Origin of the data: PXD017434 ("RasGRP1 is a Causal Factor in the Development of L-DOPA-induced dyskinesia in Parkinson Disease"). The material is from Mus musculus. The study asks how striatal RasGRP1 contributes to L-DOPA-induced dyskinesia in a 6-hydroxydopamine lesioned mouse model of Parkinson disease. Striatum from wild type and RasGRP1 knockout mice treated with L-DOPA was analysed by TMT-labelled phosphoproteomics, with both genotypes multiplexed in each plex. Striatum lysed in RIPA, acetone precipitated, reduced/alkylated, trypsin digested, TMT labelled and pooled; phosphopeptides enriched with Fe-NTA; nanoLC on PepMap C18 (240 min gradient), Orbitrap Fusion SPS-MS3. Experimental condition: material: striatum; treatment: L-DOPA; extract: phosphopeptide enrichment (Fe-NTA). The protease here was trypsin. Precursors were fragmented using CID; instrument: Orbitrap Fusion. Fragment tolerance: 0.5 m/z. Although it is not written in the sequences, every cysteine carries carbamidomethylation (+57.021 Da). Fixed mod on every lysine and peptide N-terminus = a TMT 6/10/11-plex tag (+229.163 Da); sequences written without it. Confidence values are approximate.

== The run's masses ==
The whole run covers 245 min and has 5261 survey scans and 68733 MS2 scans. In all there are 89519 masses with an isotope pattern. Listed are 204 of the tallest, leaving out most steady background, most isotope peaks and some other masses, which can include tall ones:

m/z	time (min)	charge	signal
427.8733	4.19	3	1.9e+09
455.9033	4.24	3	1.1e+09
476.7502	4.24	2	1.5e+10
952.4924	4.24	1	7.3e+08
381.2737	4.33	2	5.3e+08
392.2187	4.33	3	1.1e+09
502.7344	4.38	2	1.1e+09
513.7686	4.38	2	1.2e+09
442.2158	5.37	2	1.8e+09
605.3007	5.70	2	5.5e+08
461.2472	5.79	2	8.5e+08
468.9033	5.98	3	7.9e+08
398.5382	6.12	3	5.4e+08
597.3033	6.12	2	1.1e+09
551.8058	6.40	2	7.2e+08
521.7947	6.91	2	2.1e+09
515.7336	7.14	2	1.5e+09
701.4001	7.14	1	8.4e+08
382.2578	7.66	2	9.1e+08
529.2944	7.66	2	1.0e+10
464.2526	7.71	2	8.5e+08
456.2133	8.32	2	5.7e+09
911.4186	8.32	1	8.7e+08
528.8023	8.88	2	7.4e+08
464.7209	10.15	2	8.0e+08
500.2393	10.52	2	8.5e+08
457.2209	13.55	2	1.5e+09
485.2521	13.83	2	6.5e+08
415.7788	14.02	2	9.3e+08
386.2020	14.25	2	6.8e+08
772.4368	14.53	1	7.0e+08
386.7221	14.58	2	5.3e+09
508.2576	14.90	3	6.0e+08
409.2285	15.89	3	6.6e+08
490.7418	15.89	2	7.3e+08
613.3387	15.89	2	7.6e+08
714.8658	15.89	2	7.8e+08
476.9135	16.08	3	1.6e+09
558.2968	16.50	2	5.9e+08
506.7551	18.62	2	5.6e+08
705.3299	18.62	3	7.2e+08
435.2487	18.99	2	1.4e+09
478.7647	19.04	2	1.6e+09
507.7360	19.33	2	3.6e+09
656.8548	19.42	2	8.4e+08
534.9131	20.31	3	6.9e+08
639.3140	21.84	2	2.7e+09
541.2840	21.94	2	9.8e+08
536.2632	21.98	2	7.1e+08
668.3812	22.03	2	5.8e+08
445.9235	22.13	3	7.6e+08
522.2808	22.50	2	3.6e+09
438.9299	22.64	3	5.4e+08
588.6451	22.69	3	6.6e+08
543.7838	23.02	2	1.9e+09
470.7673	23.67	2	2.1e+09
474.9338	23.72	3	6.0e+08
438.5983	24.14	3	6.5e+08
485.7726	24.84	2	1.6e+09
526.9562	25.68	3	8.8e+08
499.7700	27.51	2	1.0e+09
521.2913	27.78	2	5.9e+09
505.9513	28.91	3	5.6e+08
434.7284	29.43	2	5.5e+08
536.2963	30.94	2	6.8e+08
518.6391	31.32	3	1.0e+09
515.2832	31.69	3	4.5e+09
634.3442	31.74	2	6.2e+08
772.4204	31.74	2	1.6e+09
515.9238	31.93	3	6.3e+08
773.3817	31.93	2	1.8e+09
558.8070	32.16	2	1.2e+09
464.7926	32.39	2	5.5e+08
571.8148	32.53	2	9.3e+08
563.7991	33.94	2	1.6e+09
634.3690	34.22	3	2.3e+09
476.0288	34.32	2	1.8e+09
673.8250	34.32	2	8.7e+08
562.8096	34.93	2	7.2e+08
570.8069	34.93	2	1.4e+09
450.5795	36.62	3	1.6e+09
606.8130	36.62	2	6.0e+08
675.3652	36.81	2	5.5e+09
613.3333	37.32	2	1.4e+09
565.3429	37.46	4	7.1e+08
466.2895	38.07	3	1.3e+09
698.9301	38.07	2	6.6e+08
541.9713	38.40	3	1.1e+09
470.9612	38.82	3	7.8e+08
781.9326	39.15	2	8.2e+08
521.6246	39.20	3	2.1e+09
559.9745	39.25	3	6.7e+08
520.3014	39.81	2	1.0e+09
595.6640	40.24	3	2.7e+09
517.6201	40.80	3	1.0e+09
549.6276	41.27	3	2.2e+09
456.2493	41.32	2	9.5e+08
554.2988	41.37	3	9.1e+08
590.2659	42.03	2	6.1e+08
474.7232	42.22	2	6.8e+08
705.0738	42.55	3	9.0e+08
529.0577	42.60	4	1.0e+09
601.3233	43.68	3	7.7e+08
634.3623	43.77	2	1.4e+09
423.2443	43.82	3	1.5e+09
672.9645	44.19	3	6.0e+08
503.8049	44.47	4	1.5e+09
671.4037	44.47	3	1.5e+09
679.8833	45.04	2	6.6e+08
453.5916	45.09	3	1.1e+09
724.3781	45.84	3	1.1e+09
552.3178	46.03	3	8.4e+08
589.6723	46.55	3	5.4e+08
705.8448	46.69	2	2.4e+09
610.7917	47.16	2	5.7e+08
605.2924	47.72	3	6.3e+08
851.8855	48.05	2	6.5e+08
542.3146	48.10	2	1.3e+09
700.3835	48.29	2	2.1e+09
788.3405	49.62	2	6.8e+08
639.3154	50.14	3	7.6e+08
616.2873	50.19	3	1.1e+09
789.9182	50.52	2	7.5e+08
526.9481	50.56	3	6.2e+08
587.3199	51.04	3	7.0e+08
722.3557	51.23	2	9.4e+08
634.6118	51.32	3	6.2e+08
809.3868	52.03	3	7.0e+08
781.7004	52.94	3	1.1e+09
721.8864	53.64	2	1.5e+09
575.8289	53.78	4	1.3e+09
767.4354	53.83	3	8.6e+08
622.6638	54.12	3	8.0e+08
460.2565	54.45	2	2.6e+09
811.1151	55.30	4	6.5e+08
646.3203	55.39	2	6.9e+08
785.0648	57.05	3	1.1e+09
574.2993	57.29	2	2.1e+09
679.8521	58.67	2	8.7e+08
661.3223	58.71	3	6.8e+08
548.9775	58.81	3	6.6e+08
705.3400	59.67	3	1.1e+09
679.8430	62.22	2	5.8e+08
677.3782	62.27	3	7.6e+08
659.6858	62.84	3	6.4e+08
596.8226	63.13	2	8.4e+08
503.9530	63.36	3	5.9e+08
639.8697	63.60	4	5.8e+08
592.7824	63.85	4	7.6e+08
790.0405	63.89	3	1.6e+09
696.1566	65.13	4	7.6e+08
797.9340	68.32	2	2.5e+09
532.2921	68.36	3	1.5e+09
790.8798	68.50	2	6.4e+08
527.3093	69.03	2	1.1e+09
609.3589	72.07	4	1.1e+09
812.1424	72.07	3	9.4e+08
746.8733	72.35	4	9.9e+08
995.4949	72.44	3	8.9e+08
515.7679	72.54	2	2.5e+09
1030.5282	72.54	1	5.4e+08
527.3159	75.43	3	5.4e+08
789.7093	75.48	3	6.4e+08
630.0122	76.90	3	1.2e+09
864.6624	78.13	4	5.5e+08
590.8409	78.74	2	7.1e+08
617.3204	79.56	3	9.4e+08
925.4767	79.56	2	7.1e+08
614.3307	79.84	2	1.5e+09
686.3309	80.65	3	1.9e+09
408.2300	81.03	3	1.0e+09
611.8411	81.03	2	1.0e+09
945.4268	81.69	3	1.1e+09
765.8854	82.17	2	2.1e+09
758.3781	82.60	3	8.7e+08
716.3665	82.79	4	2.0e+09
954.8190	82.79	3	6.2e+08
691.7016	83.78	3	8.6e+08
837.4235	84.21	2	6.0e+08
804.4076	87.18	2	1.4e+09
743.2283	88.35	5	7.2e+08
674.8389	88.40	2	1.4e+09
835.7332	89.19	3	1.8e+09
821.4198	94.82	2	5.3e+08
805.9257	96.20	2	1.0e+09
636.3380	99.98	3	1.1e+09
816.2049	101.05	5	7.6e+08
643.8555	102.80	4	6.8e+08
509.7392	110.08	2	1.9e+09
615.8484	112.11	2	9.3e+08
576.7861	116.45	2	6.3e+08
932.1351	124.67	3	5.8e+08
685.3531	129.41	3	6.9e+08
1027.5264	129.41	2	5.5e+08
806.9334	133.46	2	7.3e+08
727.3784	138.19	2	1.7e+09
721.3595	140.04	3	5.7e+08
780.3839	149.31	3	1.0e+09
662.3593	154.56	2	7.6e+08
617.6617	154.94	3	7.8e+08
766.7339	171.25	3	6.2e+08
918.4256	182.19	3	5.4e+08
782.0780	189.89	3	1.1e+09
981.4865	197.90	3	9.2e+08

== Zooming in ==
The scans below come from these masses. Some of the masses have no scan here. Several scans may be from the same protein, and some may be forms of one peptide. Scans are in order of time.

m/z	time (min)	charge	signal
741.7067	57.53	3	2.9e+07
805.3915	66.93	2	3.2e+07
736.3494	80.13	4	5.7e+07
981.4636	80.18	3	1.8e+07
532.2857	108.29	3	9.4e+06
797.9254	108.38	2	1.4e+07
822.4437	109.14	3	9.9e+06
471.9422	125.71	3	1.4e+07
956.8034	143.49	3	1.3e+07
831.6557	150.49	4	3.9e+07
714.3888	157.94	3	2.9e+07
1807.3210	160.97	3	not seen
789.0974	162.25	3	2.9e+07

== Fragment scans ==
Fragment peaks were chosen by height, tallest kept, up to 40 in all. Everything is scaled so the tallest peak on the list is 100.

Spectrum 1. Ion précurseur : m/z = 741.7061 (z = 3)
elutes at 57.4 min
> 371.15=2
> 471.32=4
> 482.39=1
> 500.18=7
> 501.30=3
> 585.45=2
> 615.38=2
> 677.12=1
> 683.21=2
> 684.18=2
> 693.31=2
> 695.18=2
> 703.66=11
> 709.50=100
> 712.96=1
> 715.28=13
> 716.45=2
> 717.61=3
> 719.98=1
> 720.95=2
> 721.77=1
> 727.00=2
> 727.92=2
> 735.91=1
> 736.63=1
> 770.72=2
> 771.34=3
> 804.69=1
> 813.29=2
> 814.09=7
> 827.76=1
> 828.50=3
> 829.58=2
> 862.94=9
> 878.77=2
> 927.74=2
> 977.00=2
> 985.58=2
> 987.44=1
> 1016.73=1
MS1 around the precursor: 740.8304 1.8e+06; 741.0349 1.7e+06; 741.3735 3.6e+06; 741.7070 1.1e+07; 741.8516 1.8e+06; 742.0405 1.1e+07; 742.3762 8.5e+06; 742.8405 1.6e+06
Peptide call: TAS[Phospho]NPKVENEDEPVR 0.75 or T[Phospho]ASNPKVENEDEPVR 0.25
What each peak is (first sequence): 471.32 is b3-98, 500.18 is y4, 683.21 is b4, 709.50 is p-98^3, 771.34 is y11^2, 813.29 is b11-98^2

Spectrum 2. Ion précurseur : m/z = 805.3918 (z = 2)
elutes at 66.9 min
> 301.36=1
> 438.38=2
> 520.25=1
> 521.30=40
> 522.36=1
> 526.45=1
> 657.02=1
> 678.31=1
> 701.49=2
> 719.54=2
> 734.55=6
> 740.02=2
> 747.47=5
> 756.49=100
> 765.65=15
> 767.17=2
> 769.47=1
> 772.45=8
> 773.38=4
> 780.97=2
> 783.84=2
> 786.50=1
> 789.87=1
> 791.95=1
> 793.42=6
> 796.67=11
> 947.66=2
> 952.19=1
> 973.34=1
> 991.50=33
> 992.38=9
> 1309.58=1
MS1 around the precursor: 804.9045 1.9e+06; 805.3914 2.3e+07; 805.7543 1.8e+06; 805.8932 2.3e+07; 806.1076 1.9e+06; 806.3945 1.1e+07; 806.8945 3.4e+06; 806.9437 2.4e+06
Peptide call: AHT[Phospho]PTPGIYMGR 0.75
What each peak is: 521.30 is b3-98, 522.36 is b3-98 M+1, 719.54 is b5-98, 756.49 is p-98^2, 793.42 is y7, 796.67 is p-18^2, 991.50 is y9, 992.38 is y9 M+1

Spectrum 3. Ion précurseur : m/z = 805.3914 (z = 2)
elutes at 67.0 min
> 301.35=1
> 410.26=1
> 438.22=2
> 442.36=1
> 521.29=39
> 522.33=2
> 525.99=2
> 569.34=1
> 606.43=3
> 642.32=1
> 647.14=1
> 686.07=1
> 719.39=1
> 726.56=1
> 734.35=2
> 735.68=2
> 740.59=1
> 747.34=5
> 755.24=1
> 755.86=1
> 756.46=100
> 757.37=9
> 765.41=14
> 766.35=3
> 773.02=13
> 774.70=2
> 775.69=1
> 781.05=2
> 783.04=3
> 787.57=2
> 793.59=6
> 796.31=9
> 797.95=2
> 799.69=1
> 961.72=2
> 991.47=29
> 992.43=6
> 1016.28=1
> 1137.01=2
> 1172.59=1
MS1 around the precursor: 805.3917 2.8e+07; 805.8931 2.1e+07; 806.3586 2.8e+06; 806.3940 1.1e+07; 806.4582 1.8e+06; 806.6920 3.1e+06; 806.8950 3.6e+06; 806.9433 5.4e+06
Peptide call: AHT[Phospho]PTPGIYMGR 0.40
What each peak is: 521.29 is b3-98, 522.33 is b3-98 M+1, 606.43 is y11-98^2, 719.39 is b5-98, 756.46 is p-98^2, 793.59 is y7, 796.31 is p-18^2, 991.47 is y9, 992.43 is y9 M+1

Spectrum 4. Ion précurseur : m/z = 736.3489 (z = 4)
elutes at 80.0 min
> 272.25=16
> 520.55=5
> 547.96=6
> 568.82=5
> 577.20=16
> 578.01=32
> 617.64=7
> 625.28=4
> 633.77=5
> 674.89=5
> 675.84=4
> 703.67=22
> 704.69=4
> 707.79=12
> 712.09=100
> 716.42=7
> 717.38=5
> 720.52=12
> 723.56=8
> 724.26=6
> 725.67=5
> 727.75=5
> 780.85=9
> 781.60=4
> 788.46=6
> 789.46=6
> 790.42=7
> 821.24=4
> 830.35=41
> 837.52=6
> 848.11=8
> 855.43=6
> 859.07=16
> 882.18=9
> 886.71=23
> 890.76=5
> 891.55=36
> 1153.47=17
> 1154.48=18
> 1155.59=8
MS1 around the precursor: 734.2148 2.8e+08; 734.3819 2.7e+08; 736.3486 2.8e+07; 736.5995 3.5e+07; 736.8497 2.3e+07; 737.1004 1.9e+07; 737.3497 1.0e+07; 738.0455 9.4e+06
Peptide call: KYSNS[Phospho]DNVETIPNSGHMEEPR 0.70 or KYS[Phospho]NSDNVETIPNSGHMEEPR 0.20
What each peak is (first sequence): 272.25 is y2, 577.20 is y10^2, 633.77 is y11^2, 674.89 is b8-98^2, 712.09 is p-98^4, 788.46 is b9^2, 830.35 is b10-18^2 or b10-17^2, 837.52 is b3, 886.71 is b11-18^2, 891.55 is b19^3, 1153.47 is y10

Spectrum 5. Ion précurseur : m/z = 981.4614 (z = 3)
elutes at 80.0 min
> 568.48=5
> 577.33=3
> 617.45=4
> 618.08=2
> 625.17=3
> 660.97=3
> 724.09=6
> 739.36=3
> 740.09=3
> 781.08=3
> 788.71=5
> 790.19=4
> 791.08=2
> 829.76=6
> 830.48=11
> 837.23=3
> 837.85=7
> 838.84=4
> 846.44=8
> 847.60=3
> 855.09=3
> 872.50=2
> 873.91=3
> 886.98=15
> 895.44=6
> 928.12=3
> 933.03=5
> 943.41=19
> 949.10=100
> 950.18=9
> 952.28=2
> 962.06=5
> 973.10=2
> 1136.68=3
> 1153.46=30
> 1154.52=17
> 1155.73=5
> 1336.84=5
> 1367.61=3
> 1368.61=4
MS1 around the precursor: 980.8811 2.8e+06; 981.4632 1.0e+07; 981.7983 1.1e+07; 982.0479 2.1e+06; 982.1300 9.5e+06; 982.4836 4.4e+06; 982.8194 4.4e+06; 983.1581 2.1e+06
Peptide call: KYSNS[Phospho]DNVETIPNSGHMEEPR 0.55 or KYS[Phospho]NSDNVETIPNSGHMEEPR 0.45
What each peak is (first sequence): 577.33 is y10^2, 617.45 is b6^2, 739.36 is b9-98^2, 846.44 is b11-98^2 or y15-18^2, 949.10 is p-98^3, 952.28 is b13-98^2, 1153.46 is y10, 1154.52 is y10 M+1, 1367.61 is y12, 1368.61 is y12 M+1

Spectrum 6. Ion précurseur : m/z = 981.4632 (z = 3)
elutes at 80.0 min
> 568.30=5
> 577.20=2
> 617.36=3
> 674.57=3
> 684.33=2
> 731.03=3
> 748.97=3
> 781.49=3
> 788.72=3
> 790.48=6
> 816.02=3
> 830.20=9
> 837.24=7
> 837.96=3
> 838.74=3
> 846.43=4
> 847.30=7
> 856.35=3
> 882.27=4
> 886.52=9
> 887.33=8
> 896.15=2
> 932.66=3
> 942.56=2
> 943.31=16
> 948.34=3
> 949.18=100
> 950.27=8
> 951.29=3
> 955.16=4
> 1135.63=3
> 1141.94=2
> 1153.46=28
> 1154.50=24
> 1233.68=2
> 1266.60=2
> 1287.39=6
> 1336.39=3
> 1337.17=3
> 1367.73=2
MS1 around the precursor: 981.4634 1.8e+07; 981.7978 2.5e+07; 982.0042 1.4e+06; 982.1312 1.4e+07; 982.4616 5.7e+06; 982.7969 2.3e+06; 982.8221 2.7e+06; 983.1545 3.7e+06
Peptide call: KYSNS[Phospho]DNVETIPNSGHMEEPR 0.55 or KYS[Phospho]NSDNVETIPNSGHMEEPR 0.45
What each peak is (first sequence): 577.20 is y10^2, 617.36 is b6^2, 684.33 is y12^2, 748.97 is y13^2, 830.20 is b10-18^2, 886.52 is b11-18^2, 942.56 is y8, 949.18 is p-98^3, 1135.63 is b6-98, 1153.46 is y10, 1154.50 is y10 M+1, 1233.68 is b6, 1266.60 is y11, 1287.39 is b19-98^2, 1367.73 is y12

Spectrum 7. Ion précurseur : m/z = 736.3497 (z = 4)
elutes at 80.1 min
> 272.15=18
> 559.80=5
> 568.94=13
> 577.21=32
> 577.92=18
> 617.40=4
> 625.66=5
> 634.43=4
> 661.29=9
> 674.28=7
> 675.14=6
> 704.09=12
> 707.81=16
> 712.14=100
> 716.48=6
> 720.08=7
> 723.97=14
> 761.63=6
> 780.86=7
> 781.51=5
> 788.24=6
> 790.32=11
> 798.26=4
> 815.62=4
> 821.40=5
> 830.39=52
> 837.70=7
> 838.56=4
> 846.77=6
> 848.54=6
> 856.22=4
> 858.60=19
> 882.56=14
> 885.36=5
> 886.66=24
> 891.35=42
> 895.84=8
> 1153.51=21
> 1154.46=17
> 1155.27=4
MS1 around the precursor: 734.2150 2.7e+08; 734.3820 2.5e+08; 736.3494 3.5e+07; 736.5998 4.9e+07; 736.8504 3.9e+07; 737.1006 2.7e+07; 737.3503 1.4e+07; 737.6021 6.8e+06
Peptide call: KYSNS[Phospho]DNVETIPNSGHMEEPR 0.65 or KYS[Phospho]NSDNVETIPNSGHMEEPR 0.25 or KY[Phospho]SNSDNVETIPNSGHMEEPR 0.05
What each peak is (first sequence): 272.15 is y2, 559.80 is b5^2, 577.21 is y10^2, 617.40 is b6^2, 661.29 is y5, 674.28 is b7^2, 712.14 is p-98^4, 723.97 is b8^2, 790.32 is b10-98^2 or y14-17^2, 815.62 is b18-98^3, 830.39 is b10-18^2 or b10-17^2, 837.70 is b3, 838.56 is b3 M+1, 858.60 is b19-98^3, 886.66 is b11-18^2, 891.35 is b19^3, 1153.51 is y10, 1154.46 is y10 M+1

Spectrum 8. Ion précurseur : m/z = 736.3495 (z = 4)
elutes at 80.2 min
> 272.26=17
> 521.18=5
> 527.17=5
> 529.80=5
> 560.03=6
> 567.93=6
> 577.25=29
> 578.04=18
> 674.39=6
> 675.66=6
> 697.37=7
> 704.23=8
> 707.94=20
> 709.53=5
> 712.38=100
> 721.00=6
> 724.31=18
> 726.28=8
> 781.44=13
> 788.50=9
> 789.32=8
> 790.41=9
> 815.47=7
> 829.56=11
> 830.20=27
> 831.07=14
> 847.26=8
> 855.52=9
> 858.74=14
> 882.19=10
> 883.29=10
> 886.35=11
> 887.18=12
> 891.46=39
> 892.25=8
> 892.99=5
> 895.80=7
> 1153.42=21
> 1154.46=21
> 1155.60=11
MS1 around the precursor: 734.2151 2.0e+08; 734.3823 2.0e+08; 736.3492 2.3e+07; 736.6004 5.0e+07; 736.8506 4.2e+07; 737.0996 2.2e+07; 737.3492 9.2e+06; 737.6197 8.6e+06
Peptide call: KYSNS[Phospho]DNVETIPNSGHMEEPR 0.35 or KYS[Phospho]NSDNVETIPNSGHMEEPR 0.25 or KY[Phospho]SNSDNVETIPNSGHMEEPR 0.25 or KYSNSDNVET[Phospho]IPNSGHMEEPR 0.10
What each peak is (first sequence): 272.26 is y2, 560.03 is b5^2, 577.25 is y10^2, 674.39 is b7^2, 724.31 is b8^2, 781.44 is y6-17, 788.50 is b9^2, 815.47 is b18-98^3, 830.20 is b10-18^2, 855.52 is y7 or y15^2, 858.74 is b19-98^3, 891.46 is b19^3, 1153.42 is y10

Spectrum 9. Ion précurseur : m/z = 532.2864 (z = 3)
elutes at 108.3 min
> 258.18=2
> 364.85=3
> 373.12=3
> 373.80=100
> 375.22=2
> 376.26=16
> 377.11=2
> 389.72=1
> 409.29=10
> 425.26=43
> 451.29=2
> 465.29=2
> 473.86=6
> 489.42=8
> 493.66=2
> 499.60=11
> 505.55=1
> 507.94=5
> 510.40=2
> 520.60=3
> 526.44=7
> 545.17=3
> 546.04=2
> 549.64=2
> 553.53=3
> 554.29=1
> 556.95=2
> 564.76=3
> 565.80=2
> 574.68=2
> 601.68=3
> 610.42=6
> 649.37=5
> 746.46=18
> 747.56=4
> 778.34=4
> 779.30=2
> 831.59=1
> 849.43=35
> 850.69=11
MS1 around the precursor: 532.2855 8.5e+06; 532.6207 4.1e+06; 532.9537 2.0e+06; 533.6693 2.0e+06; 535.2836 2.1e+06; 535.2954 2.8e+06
Peptide call: S[Phospho]LPGNAPCLK 0.99
What each peak is: 373.80 is y4^2, 376.26 is y1, 377.11 is y1 M+1, 409.29 is y5^2, 425.26 is b6^2, 473.86 is b7^2, 489.42 is y2, 499.60 is p-98^3, 610.42 is b9^2, 649.37 is y3, 746.46 is y4, 747.56 is y4 M+1, 778.34 is b5, 779.30 is b5 M+1, 849.43 is b6

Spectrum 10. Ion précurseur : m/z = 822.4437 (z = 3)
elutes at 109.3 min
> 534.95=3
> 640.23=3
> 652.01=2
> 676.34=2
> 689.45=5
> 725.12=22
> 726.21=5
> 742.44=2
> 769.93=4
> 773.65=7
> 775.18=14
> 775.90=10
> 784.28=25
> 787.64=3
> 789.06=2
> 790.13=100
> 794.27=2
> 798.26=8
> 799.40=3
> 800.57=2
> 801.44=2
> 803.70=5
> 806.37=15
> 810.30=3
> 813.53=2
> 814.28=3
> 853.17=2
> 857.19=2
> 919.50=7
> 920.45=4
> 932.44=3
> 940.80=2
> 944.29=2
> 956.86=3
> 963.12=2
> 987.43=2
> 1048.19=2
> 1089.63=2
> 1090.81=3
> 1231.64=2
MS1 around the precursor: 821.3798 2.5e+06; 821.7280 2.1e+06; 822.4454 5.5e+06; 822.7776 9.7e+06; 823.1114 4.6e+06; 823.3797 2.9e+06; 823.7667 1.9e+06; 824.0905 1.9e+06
Peptide call: LGGPSASLRPLTS[Phospho]PSANSSK 0.80 or LGGPSASLRPLT[Phospho]SPSANSSK 0.05
What each peak is (first sequence): 640.23 is b11^2, 725.12 is b13-98^2, 773.65 is b14-98^2, 790.13 is p-98^3, 919.50 is y7, 920.45 is y7 M+1, 1089.63 is y9-98

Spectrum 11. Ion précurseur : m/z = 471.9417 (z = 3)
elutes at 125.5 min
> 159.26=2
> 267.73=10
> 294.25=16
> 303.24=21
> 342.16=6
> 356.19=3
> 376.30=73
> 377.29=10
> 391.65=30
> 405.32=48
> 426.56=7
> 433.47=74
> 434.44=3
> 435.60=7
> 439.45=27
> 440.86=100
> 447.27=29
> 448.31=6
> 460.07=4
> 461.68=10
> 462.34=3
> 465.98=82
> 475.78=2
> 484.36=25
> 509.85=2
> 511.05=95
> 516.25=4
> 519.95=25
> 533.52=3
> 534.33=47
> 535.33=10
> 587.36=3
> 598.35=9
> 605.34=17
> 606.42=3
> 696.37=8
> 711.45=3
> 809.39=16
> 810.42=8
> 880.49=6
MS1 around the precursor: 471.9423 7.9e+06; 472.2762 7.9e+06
Peptide call: SLS[Phospho]VIASAK 0.75 or S[Phospho]LSVIASAK 0.20
What each peak is (first sequence): 267.73 is y3^2, 294.25 is y4-18^2, 303.24 is y4^2, 356.19 is b5-98^2, 376.30 is y1, 377.29 is y1 M+1, 391.65 is b6-98^2, 405.32 is b5^2, 439.45 is p-98^3, 440.86 is b6^2, 447.27 is y2, 448.31 is y2 M+1, 465.98 is p-18^3, 484.36 is b7^2, 511.05 is b8-18^2, 516.25 is y3-18, 519.95 is b8^2, 534.33 is y3, 535.33 is y3 M+1, 587.36 is y4-18, 598.35 is b4-98, 605.34 is y4, 606.42 is y4 M+1, 696.37 is b4, 711.45 is b5-98, 809.39 is b5, 810.42 is b5 M+1, 880.49 is b6

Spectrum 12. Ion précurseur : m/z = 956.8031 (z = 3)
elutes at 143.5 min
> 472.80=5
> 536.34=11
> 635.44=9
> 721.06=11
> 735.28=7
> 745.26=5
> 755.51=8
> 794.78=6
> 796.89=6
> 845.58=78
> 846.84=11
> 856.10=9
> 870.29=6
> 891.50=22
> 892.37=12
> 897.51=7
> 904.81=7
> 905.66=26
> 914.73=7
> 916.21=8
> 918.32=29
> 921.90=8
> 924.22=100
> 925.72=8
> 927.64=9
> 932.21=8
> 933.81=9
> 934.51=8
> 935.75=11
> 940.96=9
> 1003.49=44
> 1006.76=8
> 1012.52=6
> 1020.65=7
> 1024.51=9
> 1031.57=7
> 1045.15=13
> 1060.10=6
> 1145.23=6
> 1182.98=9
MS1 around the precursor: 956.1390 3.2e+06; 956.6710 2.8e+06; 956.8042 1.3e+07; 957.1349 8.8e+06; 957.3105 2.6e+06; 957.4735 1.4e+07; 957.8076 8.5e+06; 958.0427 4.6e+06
Peptide call: LKEDS[Phospho]EAES[Phospho]TESVPLVCK 0.60 or LKEDS[Phospho]EAEST[Phospho]ESVPLVCK 0.15
What each peak is (first sequence): 536.34 is y2, 635.44 is y3, 721.06 is b8^2, 755.51 is b9-98^2, 845.58 is y5, 924.22 is p-98^3, 927.64 is b4-17 or y6-17, 1003.49 is b13-18^2, 1020.65 is y15^2, 1031.57 is y7

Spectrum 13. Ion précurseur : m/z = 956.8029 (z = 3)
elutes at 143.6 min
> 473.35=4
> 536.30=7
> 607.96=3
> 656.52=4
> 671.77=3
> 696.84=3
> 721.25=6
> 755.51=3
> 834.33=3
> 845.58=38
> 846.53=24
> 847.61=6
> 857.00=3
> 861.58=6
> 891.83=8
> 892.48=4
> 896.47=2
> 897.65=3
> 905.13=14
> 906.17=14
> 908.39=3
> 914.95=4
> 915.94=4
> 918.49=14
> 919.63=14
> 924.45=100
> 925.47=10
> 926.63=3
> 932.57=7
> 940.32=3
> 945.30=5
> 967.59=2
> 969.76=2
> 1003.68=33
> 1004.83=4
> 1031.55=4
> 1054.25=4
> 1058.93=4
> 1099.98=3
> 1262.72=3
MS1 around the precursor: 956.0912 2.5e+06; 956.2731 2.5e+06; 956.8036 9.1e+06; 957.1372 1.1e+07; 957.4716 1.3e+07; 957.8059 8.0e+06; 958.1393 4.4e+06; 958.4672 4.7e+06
Peptide call: LKEDS[Phospho]EAES[Phospho]TESVPLVCK 0.75 or LKEDS[Phospho]EAEST[Phospho]ESVPLVCK 0.05
What each peak is (first sequence): 536.30 is y2, 656.52 is b7^2, 671.77 is b8-98^2, 755.51 is b9-98^2, 845.58 is y5, 846.53 is y5 M+1, 919.63 is b11^2, 924.45 is p-98^3, 1003.68 is b13-18^2, 1031.55 is y7

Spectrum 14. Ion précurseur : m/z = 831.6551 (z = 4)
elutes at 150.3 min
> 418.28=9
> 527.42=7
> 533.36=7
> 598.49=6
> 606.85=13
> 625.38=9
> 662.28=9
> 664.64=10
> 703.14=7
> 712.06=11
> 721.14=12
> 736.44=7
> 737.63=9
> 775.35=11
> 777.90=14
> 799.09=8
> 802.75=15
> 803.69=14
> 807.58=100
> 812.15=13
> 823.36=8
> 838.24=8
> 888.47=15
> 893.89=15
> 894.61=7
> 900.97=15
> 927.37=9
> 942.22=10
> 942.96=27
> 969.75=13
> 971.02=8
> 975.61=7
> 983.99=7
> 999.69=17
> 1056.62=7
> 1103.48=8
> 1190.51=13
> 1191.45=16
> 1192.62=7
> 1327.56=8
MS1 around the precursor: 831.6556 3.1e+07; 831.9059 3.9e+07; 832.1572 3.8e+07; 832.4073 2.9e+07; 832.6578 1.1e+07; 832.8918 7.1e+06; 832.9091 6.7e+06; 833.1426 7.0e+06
Peptide call: S[Phospho]IDKTEVCPWEIHSQSLLEDENR 0.95
What each peak is: 418.28 is y3, 527.42 is b3-98, 533.36 is y4, 606.85 is b6^2, 625.38 is b3, 662.28 is y5, 664.64 is y11^2, 712.06 is y12-18^2 or b13^3, 721.14 is y12^2, 775.35 is y6, 807.58 is p-98^4, 888.47 is y7, 927.37 is y15^2, 969.75 is b20^3, 975.61 is y8, 1056.62 is y17^2, 1103.48 is y9, 1190.51 is y10, 1327.56 is y11

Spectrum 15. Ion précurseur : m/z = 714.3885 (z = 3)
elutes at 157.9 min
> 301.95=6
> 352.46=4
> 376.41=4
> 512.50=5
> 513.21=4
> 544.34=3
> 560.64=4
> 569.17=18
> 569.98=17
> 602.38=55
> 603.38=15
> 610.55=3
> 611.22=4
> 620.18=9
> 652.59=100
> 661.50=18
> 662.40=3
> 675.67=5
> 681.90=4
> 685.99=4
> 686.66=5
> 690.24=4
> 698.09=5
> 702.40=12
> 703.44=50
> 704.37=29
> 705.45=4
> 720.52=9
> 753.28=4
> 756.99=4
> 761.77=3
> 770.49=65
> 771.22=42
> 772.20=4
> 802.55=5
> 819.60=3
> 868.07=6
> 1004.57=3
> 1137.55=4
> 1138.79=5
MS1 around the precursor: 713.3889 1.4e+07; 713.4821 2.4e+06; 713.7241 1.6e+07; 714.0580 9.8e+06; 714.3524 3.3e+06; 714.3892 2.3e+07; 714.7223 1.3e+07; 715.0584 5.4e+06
Peptide call: no peptide assigned

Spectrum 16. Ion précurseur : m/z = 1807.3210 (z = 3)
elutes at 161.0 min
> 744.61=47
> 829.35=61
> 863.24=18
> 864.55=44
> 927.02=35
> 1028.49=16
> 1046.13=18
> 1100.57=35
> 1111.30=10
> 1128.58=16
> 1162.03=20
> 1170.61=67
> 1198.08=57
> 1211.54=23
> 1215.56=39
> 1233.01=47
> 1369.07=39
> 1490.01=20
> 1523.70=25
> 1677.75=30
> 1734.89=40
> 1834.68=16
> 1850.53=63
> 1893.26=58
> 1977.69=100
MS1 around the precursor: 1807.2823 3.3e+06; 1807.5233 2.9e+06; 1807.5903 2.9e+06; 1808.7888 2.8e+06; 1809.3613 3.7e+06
Peptide call: none found

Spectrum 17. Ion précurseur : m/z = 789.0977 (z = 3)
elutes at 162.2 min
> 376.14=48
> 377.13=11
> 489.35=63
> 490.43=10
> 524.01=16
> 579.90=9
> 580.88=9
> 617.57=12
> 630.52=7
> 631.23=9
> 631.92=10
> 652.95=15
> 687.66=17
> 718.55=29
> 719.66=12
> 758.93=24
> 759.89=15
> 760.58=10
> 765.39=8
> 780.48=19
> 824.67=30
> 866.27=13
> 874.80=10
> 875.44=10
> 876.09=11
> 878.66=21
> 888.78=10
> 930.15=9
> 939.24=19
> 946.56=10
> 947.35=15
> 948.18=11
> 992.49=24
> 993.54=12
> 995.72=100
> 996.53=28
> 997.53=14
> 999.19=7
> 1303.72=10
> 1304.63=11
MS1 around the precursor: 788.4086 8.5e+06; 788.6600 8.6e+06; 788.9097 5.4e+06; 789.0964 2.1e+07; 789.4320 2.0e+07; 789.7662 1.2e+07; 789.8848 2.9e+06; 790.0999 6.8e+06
Peptide call: VS[Phospho]LPTANPDVSSGITQIK 0.55 or VSLPT[Phospho]ANPDVSSGITQIK 0.45
What each peak is (first sequence): 376.14 is y1, 377.13 is y1 M+1, 489.35 is y2, 490.43 is y2 M+1, 617.57 is y3, 687.66 is y11^2, 718.55 is y4, 719.66 is y4 M+1, 758.93 is b13-18^2, 824.67 is b14^2, 875.44 is b15^2, 878.66 is b6, 888.78 is y6, 930.15 is b16-18^2, 939.24 is b16^2, 946.56 is b17-98^2, 992.49 is b7, 993.54 is b7 M+1, 995.72 is b17^2, 1303.72 is b10, 1304.63 is b10 M+1

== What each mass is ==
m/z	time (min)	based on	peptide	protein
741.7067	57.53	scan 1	TAS[Phospho]NPKVENEDEPVR (site uncertain)	Pi4kb
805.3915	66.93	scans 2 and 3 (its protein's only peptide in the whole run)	AHT[Phospho]PTPGIYMGR (uncertain)	Tra2a, if the peptide is right (rests on one peptide)
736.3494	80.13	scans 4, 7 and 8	KYSNS[Phospho]DNVETIPNSGHMEEPR (site uncertain)	Gpr158
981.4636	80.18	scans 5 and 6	KYSNS[Phospho]DNVETIPNSGHMEEPR (site uncertain)	Gpr158
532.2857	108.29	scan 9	S[Phospho]LPGNAPCLK	Ampd2
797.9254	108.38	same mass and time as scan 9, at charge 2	S[Phospho]LPGNAPCLK	Ampd2
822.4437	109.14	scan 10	LGGPSASLRPLTS[Phospho]PSANSSK (site uncertain)	Aspscr1
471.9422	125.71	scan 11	SLS[Phospho]VIASAK (site uncertain)	Gpr158
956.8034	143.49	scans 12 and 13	LKEDS[Phospho]EAES[Phospho]TESVPLVCK (site uncertain)	Gpr158
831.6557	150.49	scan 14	S[Phospho]IDKTEVCPWEIHSQSLLEDENR	Gpr158
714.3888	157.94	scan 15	no label	-
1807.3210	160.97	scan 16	no label	-
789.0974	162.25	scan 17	VS[Phospho]LPTANPDVSSGITQIK (site uncertain)	Gpr158

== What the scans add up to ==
- Scans 4, 5, 6, 7, 8, 11, 13, 14 and 17: 5 peptides of Metabotropic glycine receptor (Gpr158, Q8C419). These scans cover residues 861-878, 902-910, 942-962, 975-992 and 1059-1081 of its 1200 residues. Scan 12 may belong here too.